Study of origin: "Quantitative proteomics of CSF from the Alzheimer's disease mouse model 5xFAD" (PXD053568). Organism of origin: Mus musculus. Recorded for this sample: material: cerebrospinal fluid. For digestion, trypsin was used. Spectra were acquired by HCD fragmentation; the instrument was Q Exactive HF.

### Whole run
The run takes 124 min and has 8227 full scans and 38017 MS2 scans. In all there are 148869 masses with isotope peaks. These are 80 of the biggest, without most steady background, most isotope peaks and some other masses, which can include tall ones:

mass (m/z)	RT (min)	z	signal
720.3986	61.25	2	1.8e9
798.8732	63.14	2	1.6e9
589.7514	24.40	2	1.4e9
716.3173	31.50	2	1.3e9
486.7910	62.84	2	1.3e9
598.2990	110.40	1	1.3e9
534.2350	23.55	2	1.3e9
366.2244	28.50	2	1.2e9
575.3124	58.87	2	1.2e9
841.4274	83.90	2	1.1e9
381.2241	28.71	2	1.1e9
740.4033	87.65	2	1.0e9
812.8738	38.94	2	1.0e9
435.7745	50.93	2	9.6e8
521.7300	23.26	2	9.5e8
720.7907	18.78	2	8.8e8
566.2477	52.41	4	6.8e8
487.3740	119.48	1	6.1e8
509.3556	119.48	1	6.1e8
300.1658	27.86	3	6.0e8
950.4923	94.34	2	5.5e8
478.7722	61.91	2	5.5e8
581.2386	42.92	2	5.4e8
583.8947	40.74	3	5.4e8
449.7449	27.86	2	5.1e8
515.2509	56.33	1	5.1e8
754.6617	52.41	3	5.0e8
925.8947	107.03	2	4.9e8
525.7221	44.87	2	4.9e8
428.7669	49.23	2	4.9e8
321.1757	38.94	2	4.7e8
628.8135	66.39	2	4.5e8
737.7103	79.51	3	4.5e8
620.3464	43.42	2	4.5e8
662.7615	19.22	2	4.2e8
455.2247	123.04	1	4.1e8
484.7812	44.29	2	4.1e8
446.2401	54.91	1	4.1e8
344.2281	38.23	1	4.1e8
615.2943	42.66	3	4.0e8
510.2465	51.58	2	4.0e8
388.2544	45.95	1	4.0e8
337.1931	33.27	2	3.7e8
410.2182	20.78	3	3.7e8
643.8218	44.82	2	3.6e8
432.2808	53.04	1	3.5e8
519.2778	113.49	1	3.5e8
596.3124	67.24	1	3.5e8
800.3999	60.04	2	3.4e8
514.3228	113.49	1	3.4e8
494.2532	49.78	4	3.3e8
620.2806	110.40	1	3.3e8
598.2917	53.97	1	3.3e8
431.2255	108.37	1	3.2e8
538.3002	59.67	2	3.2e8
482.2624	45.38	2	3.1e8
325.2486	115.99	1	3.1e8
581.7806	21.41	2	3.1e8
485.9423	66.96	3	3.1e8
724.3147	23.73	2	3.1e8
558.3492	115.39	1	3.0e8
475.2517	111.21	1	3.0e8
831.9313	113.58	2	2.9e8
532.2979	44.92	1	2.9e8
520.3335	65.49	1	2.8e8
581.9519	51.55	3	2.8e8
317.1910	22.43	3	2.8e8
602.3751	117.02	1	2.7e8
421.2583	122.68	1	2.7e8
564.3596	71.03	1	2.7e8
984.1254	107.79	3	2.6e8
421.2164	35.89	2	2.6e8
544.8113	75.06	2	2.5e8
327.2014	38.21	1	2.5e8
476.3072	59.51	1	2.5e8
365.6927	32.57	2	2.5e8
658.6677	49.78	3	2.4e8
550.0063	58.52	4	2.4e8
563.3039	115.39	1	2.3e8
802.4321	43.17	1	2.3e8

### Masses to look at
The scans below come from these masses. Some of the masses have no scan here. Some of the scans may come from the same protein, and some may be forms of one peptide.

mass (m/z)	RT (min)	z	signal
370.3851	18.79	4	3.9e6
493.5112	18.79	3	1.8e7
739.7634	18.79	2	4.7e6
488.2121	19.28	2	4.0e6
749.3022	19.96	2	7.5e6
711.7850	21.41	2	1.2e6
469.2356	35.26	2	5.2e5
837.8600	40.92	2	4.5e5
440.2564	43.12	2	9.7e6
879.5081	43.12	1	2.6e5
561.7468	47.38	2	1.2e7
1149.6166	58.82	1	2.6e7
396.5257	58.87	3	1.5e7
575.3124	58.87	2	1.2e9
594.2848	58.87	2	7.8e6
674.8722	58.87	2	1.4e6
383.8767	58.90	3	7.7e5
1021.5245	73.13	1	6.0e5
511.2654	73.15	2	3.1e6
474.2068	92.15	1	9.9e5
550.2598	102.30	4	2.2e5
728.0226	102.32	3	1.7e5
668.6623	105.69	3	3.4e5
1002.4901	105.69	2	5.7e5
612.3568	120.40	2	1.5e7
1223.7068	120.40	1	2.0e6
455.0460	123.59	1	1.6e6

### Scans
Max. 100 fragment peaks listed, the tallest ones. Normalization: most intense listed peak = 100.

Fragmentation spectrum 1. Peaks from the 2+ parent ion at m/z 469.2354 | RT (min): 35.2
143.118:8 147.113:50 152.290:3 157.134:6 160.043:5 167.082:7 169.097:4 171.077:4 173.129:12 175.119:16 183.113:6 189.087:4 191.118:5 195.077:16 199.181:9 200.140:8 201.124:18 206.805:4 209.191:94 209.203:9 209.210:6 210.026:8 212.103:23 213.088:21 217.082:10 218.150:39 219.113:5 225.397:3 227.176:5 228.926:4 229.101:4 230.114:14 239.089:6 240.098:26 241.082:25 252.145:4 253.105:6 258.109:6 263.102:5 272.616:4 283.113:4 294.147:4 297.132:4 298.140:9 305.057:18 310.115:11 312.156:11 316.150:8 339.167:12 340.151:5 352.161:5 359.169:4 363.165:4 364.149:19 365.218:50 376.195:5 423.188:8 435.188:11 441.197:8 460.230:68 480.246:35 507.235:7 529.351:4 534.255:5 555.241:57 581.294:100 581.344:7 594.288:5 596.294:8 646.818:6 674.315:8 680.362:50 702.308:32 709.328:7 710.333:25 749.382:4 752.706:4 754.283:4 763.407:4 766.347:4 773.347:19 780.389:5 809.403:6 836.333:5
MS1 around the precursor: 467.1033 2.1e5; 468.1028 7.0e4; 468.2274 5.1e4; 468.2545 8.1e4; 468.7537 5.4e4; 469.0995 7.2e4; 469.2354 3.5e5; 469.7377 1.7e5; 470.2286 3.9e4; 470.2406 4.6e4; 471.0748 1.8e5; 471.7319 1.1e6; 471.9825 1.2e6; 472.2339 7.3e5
ID: QEVTDFAK
Estimated confidence: confident, 99%
Alternatives: none
Source protein: Albumin (Alb, P07724)
Peak labels: 147.113 = y1 +K, 218.150 = y2 +A, 365.218 = y3 +F, 480.246 = y4 +D, 581.294 = y5 +T, 680.362 = y6 +V, 809.403 = y7 +E, 258.109 = b2 +QE, 200.140 = y2-H2O, 201.124 = y2-NH3, 240.098 = b2-H2O, 241.082 = b2-NH3, 339.167 = b3-H2O, 340.151 = b3-NH3, 441.197 = b4-NH3, 555.241 = b5-H2O, 702.308 = b6-H2O, 773.347 = b7-H2O, 230.114 = a2, 460.230 = precursor-H2O++, 189.087 = TD-CO internal, 191.118 = FA-CO internal, 217.082 = TD internal, 219.113 = FA internal, 263.102 = DF internal, 298.140 = VTD-H2O internal, 316.150 = VTD internal, 364.149 = TDF internal, 435.188 = TDFA internal

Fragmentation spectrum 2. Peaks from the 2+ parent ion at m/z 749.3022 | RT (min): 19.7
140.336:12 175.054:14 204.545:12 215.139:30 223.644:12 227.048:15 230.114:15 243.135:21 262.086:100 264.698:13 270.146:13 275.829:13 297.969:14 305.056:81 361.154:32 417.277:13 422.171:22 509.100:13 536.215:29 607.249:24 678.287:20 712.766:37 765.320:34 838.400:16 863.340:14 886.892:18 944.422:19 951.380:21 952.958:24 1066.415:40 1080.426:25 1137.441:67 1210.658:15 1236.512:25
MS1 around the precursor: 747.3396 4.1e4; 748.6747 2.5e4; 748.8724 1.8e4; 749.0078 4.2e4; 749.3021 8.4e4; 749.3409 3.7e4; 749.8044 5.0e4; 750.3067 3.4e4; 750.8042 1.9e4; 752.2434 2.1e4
ID: TC[+57.0215]VADE[+57.0215]SAANC[+57.0215]DK
Estimated confidence: likely, 70%
Alternatives: anything else - unlikely, 30%
Source protein: Albumin (Alb, P07724), if the peptide is right
Peak labels: 422.171 = y3 +C[+57.0215]DK, 536.215 = y4 +N, 607.249 = y5 +A, 678.287 = y6 +A, 765.320 = y7 +S, 951.380 = y8 +E[+57.0215], 1066.415 = y9 +D, 1137.441 = y10 +A, 1236.512 = y11 +V, 262.086 = b2 +TC[+57.0215], 361.154 = b3 +V, 230.114 = SAA internal

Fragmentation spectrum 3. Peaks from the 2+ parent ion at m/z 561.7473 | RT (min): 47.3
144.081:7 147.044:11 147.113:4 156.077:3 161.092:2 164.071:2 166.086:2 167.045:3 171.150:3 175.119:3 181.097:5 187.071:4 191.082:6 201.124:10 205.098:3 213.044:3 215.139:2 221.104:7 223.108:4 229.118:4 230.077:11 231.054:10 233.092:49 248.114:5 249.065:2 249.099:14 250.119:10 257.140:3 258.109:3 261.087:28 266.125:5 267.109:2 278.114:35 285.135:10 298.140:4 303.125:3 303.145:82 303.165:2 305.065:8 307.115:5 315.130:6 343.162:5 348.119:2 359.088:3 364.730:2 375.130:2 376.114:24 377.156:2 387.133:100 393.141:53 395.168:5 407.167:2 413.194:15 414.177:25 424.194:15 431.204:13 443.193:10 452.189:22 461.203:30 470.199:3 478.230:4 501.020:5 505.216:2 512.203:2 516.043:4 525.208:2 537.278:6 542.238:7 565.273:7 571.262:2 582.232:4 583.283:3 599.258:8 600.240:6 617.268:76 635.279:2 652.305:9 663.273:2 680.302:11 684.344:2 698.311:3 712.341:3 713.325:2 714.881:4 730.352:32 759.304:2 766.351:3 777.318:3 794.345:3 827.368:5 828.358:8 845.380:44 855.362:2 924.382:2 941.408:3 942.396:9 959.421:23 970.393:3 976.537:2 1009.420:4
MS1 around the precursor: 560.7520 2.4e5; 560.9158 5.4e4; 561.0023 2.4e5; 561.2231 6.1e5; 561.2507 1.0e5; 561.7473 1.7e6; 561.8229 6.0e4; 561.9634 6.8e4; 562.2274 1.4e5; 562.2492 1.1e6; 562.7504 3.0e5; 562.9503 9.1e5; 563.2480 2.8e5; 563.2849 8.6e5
ID: YNDLGEQHF
Estimated confidence: confident, 99%
Alternatives: none
Source protein: Albumin (Alb, P07724)
Peak labels: 166.086 = y1 +F, 303.145 = y2 +H, 431.204 = y3 +Q, 617.268 = y5 +GE, 730.352 = y6 +L, 845.380 = y7 +D, 959.421 = y8 +N, 278.114 = b2 +YN, 393.141 = b3 +D, 285.135 = y2-H2O, 413.194 = y3-H2O, 414.177 = y3-NH3, 542.238 = y4-H2O, 599.258 = y5-H2O, 600.240 = y5-NH3, 712.341 = y6-H2O, 713.325 = y6-NH3, 827.368 = y7-H2O, 828.358 = y7-NH3, 941.408 = y8-H2O, 942.396 = y8-NH3, 261.087 = b2-NH3, 375.130 = b3-H2O, 376.114 = b3-NH3, 470.199 = b8-H2O++, 250.119 = a2, 187.071 = GE internal, 201.124 = DL-CO internal, 229.118 = DL internal, 230.077 = ND internal, 258.109 = EQ internal, 266.125 = QH internal, 315.130 = GEQ internal, 343.162 = NDL internal, 377.156 = EQH-H2O internal, 395.168 = EQH internal, 452.189 = GEQH internal

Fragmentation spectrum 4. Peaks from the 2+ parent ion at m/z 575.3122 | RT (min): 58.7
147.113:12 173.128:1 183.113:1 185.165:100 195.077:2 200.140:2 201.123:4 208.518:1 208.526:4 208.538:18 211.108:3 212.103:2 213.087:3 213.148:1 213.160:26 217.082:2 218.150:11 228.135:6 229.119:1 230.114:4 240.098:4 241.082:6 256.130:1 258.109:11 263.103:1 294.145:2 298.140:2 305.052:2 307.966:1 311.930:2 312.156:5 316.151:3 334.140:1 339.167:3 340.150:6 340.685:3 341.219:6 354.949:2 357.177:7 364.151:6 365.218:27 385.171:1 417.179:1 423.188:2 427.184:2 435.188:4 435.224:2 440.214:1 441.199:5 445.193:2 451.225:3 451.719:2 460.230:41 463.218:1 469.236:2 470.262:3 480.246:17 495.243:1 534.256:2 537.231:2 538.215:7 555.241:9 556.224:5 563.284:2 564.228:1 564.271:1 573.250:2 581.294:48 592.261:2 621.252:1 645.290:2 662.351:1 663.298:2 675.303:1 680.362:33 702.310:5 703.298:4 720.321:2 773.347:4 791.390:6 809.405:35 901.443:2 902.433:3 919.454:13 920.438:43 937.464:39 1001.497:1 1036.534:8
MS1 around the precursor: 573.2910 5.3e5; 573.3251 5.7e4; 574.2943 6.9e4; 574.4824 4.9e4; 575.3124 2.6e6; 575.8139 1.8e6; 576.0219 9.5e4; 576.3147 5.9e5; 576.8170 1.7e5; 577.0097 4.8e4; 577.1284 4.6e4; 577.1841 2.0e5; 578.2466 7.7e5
Relative to scan 1, this peptide measures about 212.15 Da heavier. Shared peaks include scan 1's y1, y2, y3, y4, y5, y6 and y7. Shifted by that mass: that scan's b2 to 470.262 (b4 here).
ID: LVQEVTDFAK
Estimated confidence: confident, 99%
Alternatives: none
Source protein: Albumin (Alb, P07724)
Peak labels: 147.113 = y1 +K, 218.150 = y2 +A, 365.218 = y3 +F, 480.246 = y4 +D, 581.294 = y5 +T, 680.362 = y6 +V, 340.685 = y6++, 809.405 = y7 +E, 937.464 = y8 +Q, 469.236 = y8++, 1036.534 = y9 +V, 213.160 = b2 +LV, 341.219 = b3 +Q, 470.262 = b4 +E, 200.140 = y2-H2O, 201.123 = y2-NH3, 463.218 = y4-NH3, 563.284 = y5-H2O, 564.271 = y5-NH3, 662.351 = y6-H2O, 791.390 = y7-H2O, 919.454 = y8-H2O, 920.438 = y8-NH3, 460.230 = y8-H2O++, 185.165 = a2, 211.108 = EV-H2O internal, 217.082 = TD internal, 228.135 = VQ internal, 229.119 = EV internal, 230.114 = QE-CO internal, 240.098 = QE-H2O internal, 258.109 = QE internal, 263.103 = DF internal, 298.140 = VTD-H2O internal, 316.151 = VTD internal, 334.140 = DFA internal, 339.167 = VQE-H2O internal, 357.177 = VQE internal, 364.151 = TDF internal, 435.188 = TDFA internal, 445.193 = EVTD internal

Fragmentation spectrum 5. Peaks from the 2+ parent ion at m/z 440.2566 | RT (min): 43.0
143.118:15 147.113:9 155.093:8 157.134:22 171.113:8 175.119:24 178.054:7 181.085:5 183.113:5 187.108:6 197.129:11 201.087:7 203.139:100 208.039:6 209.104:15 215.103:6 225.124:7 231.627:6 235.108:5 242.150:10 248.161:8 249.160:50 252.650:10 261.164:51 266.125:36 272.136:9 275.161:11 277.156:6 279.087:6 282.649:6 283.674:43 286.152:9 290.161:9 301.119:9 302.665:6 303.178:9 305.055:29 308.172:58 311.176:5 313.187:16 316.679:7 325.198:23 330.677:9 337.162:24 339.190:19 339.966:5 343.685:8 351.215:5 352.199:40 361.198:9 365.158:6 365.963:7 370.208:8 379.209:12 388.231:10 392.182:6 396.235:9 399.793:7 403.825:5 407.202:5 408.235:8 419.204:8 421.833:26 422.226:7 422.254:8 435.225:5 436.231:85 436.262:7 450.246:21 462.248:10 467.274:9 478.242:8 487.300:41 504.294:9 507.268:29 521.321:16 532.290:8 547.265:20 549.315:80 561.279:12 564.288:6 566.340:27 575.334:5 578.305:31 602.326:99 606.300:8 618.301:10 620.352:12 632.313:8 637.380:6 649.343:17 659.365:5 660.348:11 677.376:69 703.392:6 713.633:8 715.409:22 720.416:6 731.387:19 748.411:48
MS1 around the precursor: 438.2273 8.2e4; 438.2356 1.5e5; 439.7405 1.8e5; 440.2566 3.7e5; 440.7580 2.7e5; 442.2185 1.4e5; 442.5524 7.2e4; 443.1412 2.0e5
ID: VAHQLQAL
Estimated confidence: confident, 98%
Alternatives: none
Source protein: Chromogranin-A (Chga, P26339)
Peak labels: 203.139 = y2 +AL, 171.113 = b2 +VA, 308.172 = b3 +H, 436.231 = b4 +Q, 549.315 = b5 +L, 275.161 = b5++, 677.376 = b6 +Q, 339.190 = b6++, 748.411 = b7 +A, 313.187 = y3-H2O, 290.161 = b3-H2O, 419.204 = b4-NH3, 532.290 = b5-NH3, 659.365 = b6-H2O, 660.348 = b6-NH3, 330.677 = b6-NH3++, 731.387 = b7-NH3, 143.118 = a2, 408.235 = a4, 521.321 = a5, 720.416 = a7, 337.162 = AHQ internal, 370.208 = QLQ internal, 379.209 = HQL internal, 450.246 = AHQL internal, 507.268 = HQLQ internal

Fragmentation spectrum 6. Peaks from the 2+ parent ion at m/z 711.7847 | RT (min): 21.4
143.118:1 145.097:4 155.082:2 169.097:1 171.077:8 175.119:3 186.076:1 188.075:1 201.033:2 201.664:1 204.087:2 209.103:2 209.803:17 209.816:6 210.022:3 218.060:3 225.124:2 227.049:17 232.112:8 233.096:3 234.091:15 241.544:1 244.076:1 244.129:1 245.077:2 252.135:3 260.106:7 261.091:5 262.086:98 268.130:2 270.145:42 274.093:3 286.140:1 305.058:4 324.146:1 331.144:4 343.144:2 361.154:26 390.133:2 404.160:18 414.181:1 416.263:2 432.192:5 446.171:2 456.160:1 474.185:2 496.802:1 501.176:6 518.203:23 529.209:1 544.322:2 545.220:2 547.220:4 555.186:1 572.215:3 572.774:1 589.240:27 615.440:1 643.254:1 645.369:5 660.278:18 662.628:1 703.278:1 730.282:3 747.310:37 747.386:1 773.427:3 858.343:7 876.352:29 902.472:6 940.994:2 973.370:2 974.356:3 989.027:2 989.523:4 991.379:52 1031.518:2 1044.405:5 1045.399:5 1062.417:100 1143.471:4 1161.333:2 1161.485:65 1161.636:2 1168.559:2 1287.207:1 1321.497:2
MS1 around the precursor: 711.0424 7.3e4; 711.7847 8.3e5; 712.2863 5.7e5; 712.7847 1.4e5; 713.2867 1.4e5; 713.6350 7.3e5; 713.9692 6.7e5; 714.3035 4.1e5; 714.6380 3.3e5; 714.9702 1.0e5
ID: TC[+57.0215]VADESAANC[+57.0215]D[-18.0106]K
Estimated confidence: probable, 90%
Alternatives: none
Source protein: Albumin (Alb, P07724)
Peak labels: 244.129 = y2 +D[-18.0106]K, 404.160 = y3 +C[+57.0215], 518.203 = y4 +N, 589.240 = y5 +A, 660.278 = y6 +A, 747.310 = y7 +S, 876.352 = y8 +E, 991.379 = y9 +D, 1062.417 = y10 +A, 1161.485 = y11 +V, 262.086 = b2 +TC[+57.0215], 361.154 = b3 +V, 432.192 = b4 +A, 547.220 = b5 +D, 501.176 = y4-NH3, 572.215 = y5-NH3, 643.254 = y6-NH3, 730.282 = y7-NH3, 858.343 = y8-H2O, 973.370 = y9-H2O, 974.356 = y9-NH3, 1044.405 = y10-H2O, 1045.399 = y10-NH3, 1143.471 = y11-H2O, 244.076 = b2-H2O, 343.144 = b3-H2O, 414.181 = b4-H2O, 529.209 = b5-H2O, 234.091 = a2, 703.278 = precursor-NH3++, 232.112 = C[+57.0215]V-CO internal, 245.077 = DE internal, 260.106 = C[+57.0215]V internal, 286.140 = VAD internal, 331.144 = C[+57.0215]VA internal, 446.171 = C[+57.0215]VAD internal

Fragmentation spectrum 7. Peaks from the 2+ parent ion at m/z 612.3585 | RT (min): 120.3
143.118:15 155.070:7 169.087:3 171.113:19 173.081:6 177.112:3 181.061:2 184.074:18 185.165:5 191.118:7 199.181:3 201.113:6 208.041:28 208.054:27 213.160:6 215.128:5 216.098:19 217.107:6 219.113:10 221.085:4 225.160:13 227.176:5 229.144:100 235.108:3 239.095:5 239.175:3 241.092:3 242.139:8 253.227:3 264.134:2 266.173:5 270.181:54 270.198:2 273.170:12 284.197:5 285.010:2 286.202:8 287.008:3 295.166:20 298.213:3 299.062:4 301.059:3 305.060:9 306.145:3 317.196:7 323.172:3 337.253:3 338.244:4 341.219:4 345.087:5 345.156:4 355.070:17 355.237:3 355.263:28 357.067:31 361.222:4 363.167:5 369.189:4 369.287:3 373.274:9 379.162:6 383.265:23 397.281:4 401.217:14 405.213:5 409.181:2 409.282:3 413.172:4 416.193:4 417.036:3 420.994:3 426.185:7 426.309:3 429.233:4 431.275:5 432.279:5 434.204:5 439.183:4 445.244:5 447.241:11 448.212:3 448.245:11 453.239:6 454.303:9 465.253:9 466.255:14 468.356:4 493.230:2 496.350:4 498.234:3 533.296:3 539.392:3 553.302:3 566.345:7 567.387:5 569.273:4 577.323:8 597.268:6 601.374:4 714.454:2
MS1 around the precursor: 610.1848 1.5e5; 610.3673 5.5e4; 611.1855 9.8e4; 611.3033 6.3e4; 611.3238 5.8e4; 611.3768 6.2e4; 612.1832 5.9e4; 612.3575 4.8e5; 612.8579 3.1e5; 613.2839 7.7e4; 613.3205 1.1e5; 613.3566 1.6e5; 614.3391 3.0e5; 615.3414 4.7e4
ID: GLVLIAFSQYL
Estimated confidence: confident, 99%
Alternatives: none
Source protein: Albumin (Alb, P07724)
Peak labels: 295.166 = y2 +YL, 171.113 = b2 +GL, 270.181 = b3 +V, 383.265 = b4 +L, 496.350 = b5 +I, 567.387 = b6 +A, 714.454 = b7 +F, 405.213 = y3-H2O, 493.230 = y4-NH3, 143.118 = a2, 468.356 = a5, 539.392 = a6

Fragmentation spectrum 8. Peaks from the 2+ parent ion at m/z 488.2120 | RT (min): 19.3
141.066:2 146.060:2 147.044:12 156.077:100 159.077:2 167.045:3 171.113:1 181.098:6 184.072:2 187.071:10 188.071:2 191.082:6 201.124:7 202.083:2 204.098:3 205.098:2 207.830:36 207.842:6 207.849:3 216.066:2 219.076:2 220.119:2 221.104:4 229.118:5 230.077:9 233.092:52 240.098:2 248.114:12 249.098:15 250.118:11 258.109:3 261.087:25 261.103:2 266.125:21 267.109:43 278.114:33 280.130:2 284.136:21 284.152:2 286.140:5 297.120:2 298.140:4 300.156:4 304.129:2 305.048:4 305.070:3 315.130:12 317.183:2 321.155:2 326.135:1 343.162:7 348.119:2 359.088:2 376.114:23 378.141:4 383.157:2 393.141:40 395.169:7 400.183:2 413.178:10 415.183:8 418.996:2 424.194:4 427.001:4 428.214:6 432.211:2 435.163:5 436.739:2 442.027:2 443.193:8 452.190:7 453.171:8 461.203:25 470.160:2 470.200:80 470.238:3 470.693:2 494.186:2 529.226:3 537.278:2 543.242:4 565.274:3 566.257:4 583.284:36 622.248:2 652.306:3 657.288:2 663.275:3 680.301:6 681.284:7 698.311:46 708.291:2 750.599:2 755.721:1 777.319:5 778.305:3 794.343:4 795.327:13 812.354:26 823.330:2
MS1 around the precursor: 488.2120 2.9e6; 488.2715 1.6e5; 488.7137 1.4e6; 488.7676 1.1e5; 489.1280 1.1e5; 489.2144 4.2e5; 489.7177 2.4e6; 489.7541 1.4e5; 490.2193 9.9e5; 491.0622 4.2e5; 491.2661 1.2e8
Relative to scan 3, this peptide measures about 147.07 Da lighter. Recurring here: that scan's b2 and b3. Shifted by that mass: that scan's y2 to 156.077 (y1 here), y3 to 284.136 (y2 here), y5 to 470.200 (y4 here), y6 to 583.284 (y5 here), y7 to 698.311 (y6 here).
ID: YNDLGEQH
Estimated confidence: confident, 99%
Alternatives: none
Source protein: Albumin (Alb, P07724)
Peak labels: 156.077 = y1 +H, 284.136 = y2 +Q, 413.178 = y3 +E, 470.200 = y4 +G, 583.284 = y5 +L, 698.311 = y6 +D, 812.354 = y7 +N, 278.114 = b2 +YN, 393.141 = b3 +D, 266.125 = y2-H2O, 267.109 = y2-NH3, 395.169 = y3-H2O, 452.190 = y4-H2O, 453.171 = y4-NH3, 565.274 = y5-H2O, 566.257 = y5-NH3, 680.301 = y6-H2O, 681.284 = y6-NH3, 794.343 = y7-H2O, 795.327 = y7-NH3, 261.087 = b2-NH3, 376.114 = b3-NH3, 250.118 = a2, 159.077 = GE-CO internal, 171.113 = LG internal, 187.071 = GE internal, 201.124 = DL-CO internal, 202.083 = ND-CO internal, 229.118 = DL internal, 230.077 = ND internal, 240.098 = EQ-H2O internal, 258.109 = EQ internal, 286.140 = DLG internal, 297.120 = GEQ-H2O internal, 300.156 = LGE internal, 315.130 = GEQ internal, 343.162 = NDL internal, 400.183 = NDLG internal, 415.183 = DLGE internal, 428.214 = LGEQ internal

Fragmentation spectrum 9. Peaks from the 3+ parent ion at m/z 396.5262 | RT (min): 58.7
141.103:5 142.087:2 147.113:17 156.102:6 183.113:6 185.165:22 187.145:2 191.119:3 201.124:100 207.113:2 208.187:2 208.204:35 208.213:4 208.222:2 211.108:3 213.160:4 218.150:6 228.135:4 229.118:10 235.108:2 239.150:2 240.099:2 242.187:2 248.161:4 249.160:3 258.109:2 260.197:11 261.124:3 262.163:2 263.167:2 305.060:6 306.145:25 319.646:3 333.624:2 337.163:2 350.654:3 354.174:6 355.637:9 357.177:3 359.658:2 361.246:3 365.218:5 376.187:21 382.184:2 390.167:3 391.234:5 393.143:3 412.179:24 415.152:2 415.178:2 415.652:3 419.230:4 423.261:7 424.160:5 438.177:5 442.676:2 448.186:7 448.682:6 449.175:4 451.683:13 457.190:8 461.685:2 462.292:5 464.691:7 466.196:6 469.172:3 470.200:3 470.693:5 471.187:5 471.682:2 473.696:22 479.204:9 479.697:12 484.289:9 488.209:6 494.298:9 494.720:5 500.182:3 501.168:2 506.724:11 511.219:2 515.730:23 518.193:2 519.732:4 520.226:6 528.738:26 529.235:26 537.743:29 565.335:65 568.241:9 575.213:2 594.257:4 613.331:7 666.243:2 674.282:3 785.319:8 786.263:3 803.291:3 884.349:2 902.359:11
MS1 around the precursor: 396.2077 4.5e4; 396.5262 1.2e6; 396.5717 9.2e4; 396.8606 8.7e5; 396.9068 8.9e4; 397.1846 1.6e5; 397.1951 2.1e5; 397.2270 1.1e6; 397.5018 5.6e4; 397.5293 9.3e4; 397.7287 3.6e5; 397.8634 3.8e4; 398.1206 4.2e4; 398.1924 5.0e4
Against scan 4, the neutral mass is about 37.95 Da heavier. Shared peaks include scan 4's b2, y1, y2 and y3. Moved by the same mass, divided by the ion's charge: that scan's y4 to 518.193, y6++ to 359.658, y8++ to 488.209.
ID: LVQEVTDFAK with a calcium ion in place of two protons (+37.947 Da) (unlocalised)
Estimated confidence: probable, 90%
Alternatives: none
Source protein: Albumin (Alb, P07724)
Peak labels: 147.113 = y1 +K, 218.150 = y2 +A, 365.218 = y3 +F, 183.113 = y3++, 518.193 = y4 +D[+37.9469], 359.658 = y6++ +VT, 488.209 = y8++ +QE, 537.743 = y9++ +V, 213.160 = b2 +LV, 201.124 = y2-NH3, 500.182 = y4-H2O, 501.168 = y4-NH3, 350.654 = y6-H2O++, 415.178 = y7-H2O++, 479.204 = y8-H2O++, 479.697 = y8-NH3++, 528.738 = y9-H2O++, 529.235 = y9-NH3++, 185.165 = a2, 357.177 = VQE internal

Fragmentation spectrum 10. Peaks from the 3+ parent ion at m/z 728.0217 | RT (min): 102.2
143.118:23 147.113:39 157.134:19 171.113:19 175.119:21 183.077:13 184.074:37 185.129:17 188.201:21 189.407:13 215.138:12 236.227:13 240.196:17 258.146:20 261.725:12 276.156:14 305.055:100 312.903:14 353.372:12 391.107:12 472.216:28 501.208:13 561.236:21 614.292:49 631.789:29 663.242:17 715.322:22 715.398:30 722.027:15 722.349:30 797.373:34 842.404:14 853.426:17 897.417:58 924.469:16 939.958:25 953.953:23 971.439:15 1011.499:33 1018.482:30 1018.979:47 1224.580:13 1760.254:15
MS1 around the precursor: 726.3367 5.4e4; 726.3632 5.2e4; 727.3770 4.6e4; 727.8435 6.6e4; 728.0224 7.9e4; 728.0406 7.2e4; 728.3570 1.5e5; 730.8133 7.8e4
ID: RAEDQELESLSAIEAELEK, carrying a sodium ion in place of a proton (+21.982 Da) at an undetermined site
Estimated confidence: probable, 90%
Alternatives: none
Source protein: Chromogranin-A (Chga, P26339)
Peak labels: 147.113 = y1 +K, 276.156 = y2 +E, 853.426 = y7, 924.469 = y8 +A, 1011.499 = y9 +S, 472.216 = b4, 842.404 = b7 +QEL, 971.439 = b8 +E, 797.373 = b14++, 897.417 = b16++ +AE, 953.953 = b17++ +L, 1018.482 = b18++ +E, 258.146 = y2-H2O, 722.027 = precursor-H2O+++, 722.349 = precursor-NH3+++, 1018.979 = b18++ M+1

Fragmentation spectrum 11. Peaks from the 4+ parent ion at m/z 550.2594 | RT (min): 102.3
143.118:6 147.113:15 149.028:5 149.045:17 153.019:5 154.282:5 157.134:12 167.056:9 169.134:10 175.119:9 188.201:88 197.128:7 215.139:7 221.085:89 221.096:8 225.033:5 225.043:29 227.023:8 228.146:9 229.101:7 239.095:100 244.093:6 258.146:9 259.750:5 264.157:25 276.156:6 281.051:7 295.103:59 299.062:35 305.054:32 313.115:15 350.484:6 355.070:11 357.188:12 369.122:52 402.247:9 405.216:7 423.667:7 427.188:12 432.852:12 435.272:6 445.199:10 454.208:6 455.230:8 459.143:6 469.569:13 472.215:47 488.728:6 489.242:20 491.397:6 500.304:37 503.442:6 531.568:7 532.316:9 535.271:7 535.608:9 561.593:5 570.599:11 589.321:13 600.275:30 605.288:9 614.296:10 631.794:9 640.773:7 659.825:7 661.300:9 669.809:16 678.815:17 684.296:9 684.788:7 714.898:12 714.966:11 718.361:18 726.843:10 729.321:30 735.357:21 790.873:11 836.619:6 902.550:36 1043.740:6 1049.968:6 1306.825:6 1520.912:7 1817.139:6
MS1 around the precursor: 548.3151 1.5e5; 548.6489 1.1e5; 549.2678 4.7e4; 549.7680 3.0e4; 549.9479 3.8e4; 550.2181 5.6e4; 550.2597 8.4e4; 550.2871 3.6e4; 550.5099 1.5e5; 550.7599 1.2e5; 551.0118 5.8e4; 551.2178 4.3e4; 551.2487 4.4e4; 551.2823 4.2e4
Compared with scan 10, the neutral mass is about 15.97 Da heavier. The peaks in common include that scan's b4, y1 and y2.
ID: RAEDQELESLSAIEAELEK + a calcium ion in place of two protons (+37.947 Da) (site open)
Estimated confidence: probable, 90%
Alternatives: none
Source protein: Chromogranin-A (Chga, P26339)
Peak labels: 147.113 = y1 +K, 276.156 = y2 +E, 589.321 = y5 +AEL, 718.361 = y6 +E, 678.815 = y12++, 735.357 = y13++ +L, 228.146 = b2 +RA, 357.188 = b3 +E, 472.215 = b4 +D, 600.275 = b5 +Q, 729.321 = b6 +E, 684.296 = b12++, 258.146 = y2-H2O, 669.809 = y12-H2O++, 726.843 = y13-NH3++, 790.873 = y14-H2O++, 454.208 = b4-H2O

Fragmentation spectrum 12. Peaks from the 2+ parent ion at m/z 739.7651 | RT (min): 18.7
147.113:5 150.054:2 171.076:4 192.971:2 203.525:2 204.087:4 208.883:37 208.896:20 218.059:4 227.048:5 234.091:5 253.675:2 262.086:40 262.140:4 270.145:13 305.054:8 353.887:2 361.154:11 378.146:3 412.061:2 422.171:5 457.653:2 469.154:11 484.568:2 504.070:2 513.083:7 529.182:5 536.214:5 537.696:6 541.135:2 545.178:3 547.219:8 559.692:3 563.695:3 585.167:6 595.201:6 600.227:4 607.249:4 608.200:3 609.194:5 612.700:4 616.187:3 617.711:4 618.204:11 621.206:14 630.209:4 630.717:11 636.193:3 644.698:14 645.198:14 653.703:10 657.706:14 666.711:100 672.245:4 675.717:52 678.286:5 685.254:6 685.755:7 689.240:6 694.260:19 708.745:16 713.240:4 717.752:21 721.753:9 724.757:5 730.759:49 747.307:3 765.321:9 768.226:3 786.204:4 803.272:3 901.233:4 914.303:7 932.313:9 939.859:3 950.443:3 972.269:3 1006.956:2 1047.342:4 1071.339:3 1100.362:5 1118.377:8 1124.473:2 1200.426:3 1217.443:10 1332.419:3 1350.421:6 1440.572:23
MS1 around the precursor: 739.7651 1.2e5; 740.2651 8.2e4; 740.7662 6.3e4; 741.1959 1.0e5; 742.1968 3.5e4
Relative to scan 6, this peptide measures about 55.96 Da heavier. Recurring here: scan 6's b2, b3 and b5. Moved by the same mass: that scan's y8 to 932.313, y9 to 1047.342, y10 to 1118.377, y11 to 1217.443.
ID: TC[+57.0215]VADESAANC[+57.0215]DK + a calcium ion in place of two protons (+37.947 Da) (site open)
Estimated confidence: probable, 90%
Alternatives: none
Source protein: Albumin (Alb, P07724)
Peak labels: 147.113 = y1 +K, 262.140 = y2 +D, 422.171 = y3 +C[+57.0215], 536.214 = y4 +N, 607.249 = y5 +A, 678.286 = y6 +A, 765.321 = y7 +S, 932.313 = y8 +E[+37.9469], 1047.342 = y9 +D, 1118.377 = y10 +A, 559.692 = y10++, 1217.443 = y11 +V, 689.240 = y12++ +C[+57.0215], 262.086 = b2 +TC[+57.0215], 361.154 = b3 +V, 547.219 = b5 +AD, 1332.419 = b12, 747.307 = y7-H2O, 914.303 = y8-H2O, 457.653 = y8-H2O++, 1100.362 = y10-H2O, 1200.426 = y11-NH3, 234.091 = a2, 730.759 = precursor-H2O++

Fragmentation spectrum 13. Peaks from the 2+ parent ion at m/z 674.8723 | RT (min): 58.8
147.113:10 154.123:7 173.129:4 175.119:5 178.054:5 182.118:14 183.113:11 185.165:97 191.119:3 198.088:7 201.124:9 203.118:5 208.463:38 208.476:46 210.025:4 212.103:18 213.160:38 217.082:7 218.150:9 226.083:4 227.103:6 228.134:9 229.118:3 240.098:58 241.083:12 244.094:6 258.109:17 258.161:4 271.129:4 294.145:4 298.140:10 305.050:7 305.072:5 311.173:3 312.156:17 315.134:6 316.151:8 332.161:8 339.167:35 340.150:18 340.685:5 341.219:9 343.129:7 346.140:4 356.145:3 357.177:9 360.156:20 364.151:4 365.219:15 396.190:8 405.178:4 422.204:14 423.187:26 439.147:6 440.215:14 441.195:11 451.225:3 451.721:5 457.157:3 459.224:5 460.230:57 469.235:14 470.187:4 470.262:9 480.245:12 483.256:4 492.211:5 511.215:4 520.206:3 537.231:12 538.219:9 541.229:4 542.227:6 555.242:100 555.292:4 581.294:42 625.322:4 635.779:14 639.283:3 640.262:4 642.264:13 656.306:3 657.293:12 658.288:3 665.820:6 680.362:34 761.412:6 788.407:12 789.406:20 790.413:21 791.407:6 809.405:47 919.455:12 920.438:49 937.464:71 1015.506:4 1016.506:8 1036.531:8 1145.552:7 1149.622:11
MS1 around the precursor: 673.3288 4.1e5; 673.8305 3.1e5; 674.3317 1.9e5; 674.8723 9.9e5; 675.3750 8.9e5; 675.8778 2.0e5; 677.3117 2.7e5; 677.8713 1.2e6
Relative to scan 4, the neutral mass is about 199.12 Da heavier. The peaks in common include scan 4's y4, y5, y6, y6++, y7, y8, y8++ and y9.
ID: AKLVQEVTDFAK
Estimated confidence: probable, 90%
Alternatives: none
Source protein: Albumin (Alb, P07724)
Peak labels: 147.113 = y1 +K, 218.150 = y2 +A, 365.219 = y3 +F, 480.245 = y4 +D, 581.294 = y5 +T, 680.362 = y6 +V, 340.685 = y6++, 809.405 = y7 +E, 937.464 = y8 +Q, 469.235 = y8++, 1036.531 = y9 +V, 1149.622 = y10 +L, 201.124 = y2-NH3, 919.455 = y8-H2O, 920.438 = y8-NH3, 460.230 = y8-H2O++, 183.113 = b2-NH3, 298.140 = VTD-H2O internal, 316.151 = VTD internal, 339.167 = VQE-H2O internal, 341.219 = LVQ internal, 346.140 = TDF-H2O internal, 357.177 = VQE internal, 364.151 = TDF internal, 470.262 = LVQE internal

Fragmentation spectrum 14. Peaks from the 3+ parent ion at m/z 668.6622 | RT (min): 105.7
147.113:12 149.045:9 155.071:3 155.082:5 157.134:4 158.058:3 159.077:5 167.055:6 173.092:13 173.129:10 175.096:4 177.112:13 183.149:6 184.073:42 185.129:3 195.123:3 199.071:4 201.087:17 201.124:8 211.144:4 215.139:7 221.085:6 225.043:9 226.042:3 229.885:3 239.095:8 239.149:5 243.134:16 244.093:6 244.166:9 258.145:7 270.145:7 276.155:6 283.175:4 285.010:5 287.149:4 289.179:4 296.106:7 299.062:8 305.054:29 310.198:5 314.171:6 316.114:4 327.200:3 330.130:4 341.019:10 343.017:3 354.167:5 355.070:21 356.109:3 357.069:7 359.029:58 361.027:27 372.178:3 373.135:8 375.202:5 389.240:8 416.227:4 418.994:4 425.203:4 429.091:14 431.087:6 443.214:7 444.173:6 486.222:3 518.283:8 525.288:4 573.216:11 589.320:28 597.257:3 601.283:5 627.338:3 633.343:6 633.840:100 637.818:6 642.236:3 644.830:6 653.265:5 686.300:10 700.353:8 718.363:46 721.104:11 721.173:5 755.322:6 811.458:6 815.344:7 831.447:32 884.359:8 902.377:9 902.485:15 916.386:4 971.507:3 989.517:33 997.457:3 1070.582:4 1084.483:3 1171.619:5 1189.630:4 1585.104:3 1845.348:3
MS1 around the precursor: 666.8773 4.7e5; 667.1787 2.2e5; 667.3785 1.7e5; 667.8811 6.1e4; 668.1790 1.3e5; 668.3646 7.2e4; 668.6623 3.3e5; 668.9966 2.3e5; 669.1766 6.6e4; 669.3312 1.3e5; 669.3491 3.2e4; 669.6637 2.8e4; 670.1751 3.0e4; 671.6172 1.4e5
Compared with scan 11, the neutral mass is about 194.04 Da lighter. Shared peaks include that scan's y1, y2, y5 and y6.
ID: AEDQELESLSAIEAELEK
Estimated confidence: confident, 99%
Alternatives: none
Source protein: Chromogranin-A (Chga, P26339)
Peak labels: 147.113 = y1 +K, 276.155 = y2 +E, 389.240 = y3 +L, 195.123 = y3++, 518.283 = y4 +E, 589.320 = y5 +A, 718.363 = y6 +E, 831.447 = y7 +I, 416.227 = y7++, 902.485 = y8 +A, 989.517 = y9 +S, 1189.630 = y11 +SL, 201.087 = b2 +AE, 316.114 = b3 +D, 444.173 = b4 +Q, 573.216 = b5 +E, 686.300 = b6 +L, 815.344 = b7 +E, 902.377 = b8 +S, 258.145 = y2-H2O, 700.353 = y6-H2O, 971.507 = y9-H2O, 1171.619 = y11-H2O, 884.359 = b8-H2O, 997.457 = b9-H2O, 1084.483 = b10-H2O, 173.092 = a2, 314.171 = AIE internal, 330.130 = EAE internal, 354.167 = ELE-H2O internal, 372.178 = ELE internal, 373.135 = EDQ internal, 443.214 = IEAE internal, 486.222 = DQEL internal

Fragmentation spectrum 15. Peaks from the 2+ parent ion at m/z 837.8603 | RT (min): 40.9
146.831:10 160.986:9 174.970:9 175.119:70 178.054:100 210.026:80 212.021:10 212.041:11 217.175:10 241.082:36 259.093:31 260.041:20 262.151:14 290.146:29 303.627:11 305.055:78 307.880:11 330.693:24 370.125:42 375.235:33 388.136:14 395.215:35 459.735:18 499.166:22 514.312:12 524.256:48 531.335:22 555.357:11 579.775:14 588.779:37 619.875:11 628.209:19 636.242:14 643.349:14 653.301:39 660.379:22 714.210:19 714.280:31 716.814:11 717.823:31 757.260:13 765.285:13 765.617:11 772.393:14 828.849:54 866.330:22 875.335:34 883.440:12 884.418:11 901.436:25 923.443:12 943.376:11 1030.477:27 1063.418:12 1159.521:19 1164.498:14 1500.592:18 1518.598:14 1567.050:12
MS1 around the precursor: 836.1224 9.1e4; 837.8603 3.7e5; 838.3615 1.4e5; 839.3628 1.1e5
ID: [-17.0265]-QEEEEEEEERLSR
Estimated confidence: confident, 99%
Alternatives: none
Source protein: Chromogranin-A (Chga, P26339)
Peak labels: 175.119 = y1 +R, 262.151 = y2 +S, 375.235 = y3 +L, 531.335 = y4 +R, 660.379 = y5 +E, 395.215 = y6++ +E, 459.735 = y7++ +E, 524.256 = y8++ +E, 588.779 = y9++ +E, 653.301 = y10++ +E, 717.823 = y11++ +E, 241.082 = b2 +[-17.0265]-QE, 370.125 = b3 +E, 499.166 = b4 +E, 628.209 = b5 +E, 757.260 = b6 +E, 1500.592 = b12, 514.312 = y4-NH3, 643.349 = y5-NH3, 772.393 = y6-NH3, 901.436 = y7-NH3, 1030.477 = y8-NH3, 1159.521 = y9-NH3, 579.775 = y9-H2O++, 828.849 = precursor-H2O++, 259.093 = EE internal, 388.136 = EEE internal

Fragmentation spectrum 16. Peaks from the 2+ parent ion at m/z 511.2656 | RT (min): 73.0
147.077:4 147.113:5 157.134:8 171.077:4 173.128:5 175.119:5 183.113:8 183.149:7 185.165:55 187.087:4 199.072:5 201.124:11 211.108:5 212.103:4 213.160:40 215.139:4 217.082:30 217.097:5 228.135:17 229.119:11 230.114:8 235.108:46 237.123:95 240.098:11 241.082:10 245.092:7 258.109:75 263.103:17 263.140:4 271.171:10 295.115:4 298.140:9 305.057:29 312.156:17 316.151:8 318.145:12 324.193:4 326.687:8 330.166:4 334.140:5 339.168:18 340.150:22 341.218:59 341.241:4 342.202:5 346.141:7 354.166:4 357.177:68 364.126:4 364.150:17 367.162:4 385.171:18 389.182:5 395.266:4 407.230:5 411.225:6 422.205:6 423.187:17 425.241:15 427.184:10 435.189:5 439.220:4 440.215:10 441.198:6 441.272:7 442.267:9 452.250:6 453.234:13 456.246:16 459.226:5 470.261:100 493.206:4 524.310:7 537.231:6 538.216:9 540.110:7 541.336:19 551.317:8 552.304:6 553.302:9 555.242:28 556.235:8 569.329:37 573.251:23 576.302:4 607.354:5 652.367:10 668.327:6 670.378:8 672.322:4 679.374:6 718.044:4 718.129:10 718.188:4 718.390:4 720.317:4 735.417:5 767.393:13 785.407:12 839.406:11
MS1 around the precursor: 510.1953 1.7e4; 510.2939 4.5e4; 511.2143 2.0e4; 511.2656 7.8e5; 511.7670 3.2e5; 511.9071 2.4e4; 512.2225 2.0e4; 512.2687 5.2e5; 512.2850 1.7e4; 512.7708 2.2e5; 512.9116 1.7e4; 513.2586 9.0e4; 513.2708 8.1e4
Relative to scan 4, the neutral mass is about 128.09 Da lighter. Shared peaks include that scan's b2, b3 and b4. Moved by the same mass: scan 4's y3 to 237.123 (y2 here).
ID: LVQEVTDFA
Estimated confidence: confident, 99%
Alternatives: none
Source protein: Albumin (Alb, P07724)
Peak labels: 237.123 = y2 +FA, 213.160 = b2 +LV, 341.218 = b3 +Q, 470.261 = b4 +E, 569.329 = b5 +V, 670.378 = b6 +T, 785.407 = b7 +D, 334.140 = y3-H2O, 435.189 = y4-H2O, 324.193 = b3-NH3, 452.250 = b4-H2O, 453.234 = b4-NH3, 551.317 = b5-H2O, 552.304 = b5-NH3, 652.367 = b6-H2O, 767.393 = b7-H2O, 185.165 = a2, 442.267 = a4, 541.336 = a5, 298.140 = VTD-H2O internal, 312.156 = EVT-H2O internal, 316.151 = VTD internal, 330.166 = EVT internal, 339.168 = VQE-H2O internal, 346.141 = TDF-H2O internal, 357.177 = VQE internal, 364.150 = TDF internal, 456.246 = VQEV internal

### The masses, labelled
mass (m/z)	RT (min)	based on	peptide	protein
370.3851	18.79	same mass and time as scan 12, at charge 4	TC[+57.0215]VADESAANC[+57.0215]DK plus a calcium ion in place of two protons (+37.947 Da), site not determined	Alb
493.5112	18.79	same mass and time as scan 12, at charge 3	TC[+57.0215]VADESAANC[+57.0215]DK and a calcium ion in place of two protons (+37.947 Da), position not fixed by the fragments	Alb
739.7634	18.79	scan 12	TC[+57.0215]VADESAANC[+57.0215]DK + a calcium ion in place of two protons (+37.947 Da) (site open)	Alb
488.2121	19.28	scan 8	YNDLGEQH	Alb
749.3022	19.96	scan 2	TC[+57.0215]VADE[+57.0215]SAANC[+57.0215]DK (uncertain)	Alb, if the peptide is right
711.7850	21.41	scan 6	TC[+57.0215]VADESAANC[+57.0215]D[-18.0106]K	Alb
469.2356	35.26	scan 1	QEVTDFAK	Alb
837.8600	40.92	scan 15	[-17.0265]-QEEEEEEEERLSR	Chga
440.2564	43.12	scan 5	VAHQLQAL	Chga
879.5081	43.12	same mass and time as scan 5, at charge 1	VAHQLQAL	Chga
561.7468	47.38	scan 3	YNDLGEQHF	Alb
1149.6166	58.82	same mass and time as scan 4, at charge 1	LVQEVTDFAK	Alb
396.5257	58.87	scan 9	LVQEVTDFAK with a calcium ion in place of two protons (+37.947 Da) (unlocalised)	Alb
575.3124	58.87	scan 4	LVQEVTDFAK	Alb
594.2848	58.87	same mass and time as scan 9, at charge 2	LVQEVTDFAK, carrying a calcium ion in place of two protons (+37.947 Da) at an undetermined site	Alb
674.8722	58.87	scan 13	AKLVQEVTDFAK	Alb
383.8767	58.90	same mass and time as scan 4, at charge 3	LVQEVTDFAK	Alb
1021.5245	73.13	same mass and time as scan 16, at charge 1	LVQEVTDFA	Alb
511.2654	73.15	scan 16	LVQEVTDFA	Alb
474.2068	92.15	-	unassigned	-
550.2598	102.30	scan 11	RAEDQELESLSAIEAELEK plus a calcium ion in place of two protons (+37.947 Da), site not determined	Chga
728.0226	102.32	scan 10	RAEDQELESLSAIEAELEK plus a sodium ion in place of a proton (+21.982 Da), site not determined	Chga
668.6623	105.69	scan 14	AEDQELESLSAIEAELEK	Chga
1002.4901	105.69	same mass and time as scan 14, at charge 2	AEDQELESLSAIEAELEK	Chga
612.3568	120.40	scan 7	GLVLIAFSQYL	Alb
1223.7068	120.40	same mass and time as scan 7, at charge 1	GLVLIAFSQYL	Alb
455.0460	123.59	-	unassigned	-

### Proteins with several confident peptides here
- Scans 1, 3, 4, 6, 7, 8, 9, 12, 13 and 16: 8 peptides of Albumin (Alb, P07724). These scans cover residues 35-43, 45-55 and 64-88 of its 608 residues. Scan 2 may belong here too.
- Scans 5, 10, 11, 14 and 15: 4 peptides of Chromogranin-A (Chga, P26339). These scans cover residues 339-351 and 434-460 of its 463 residues.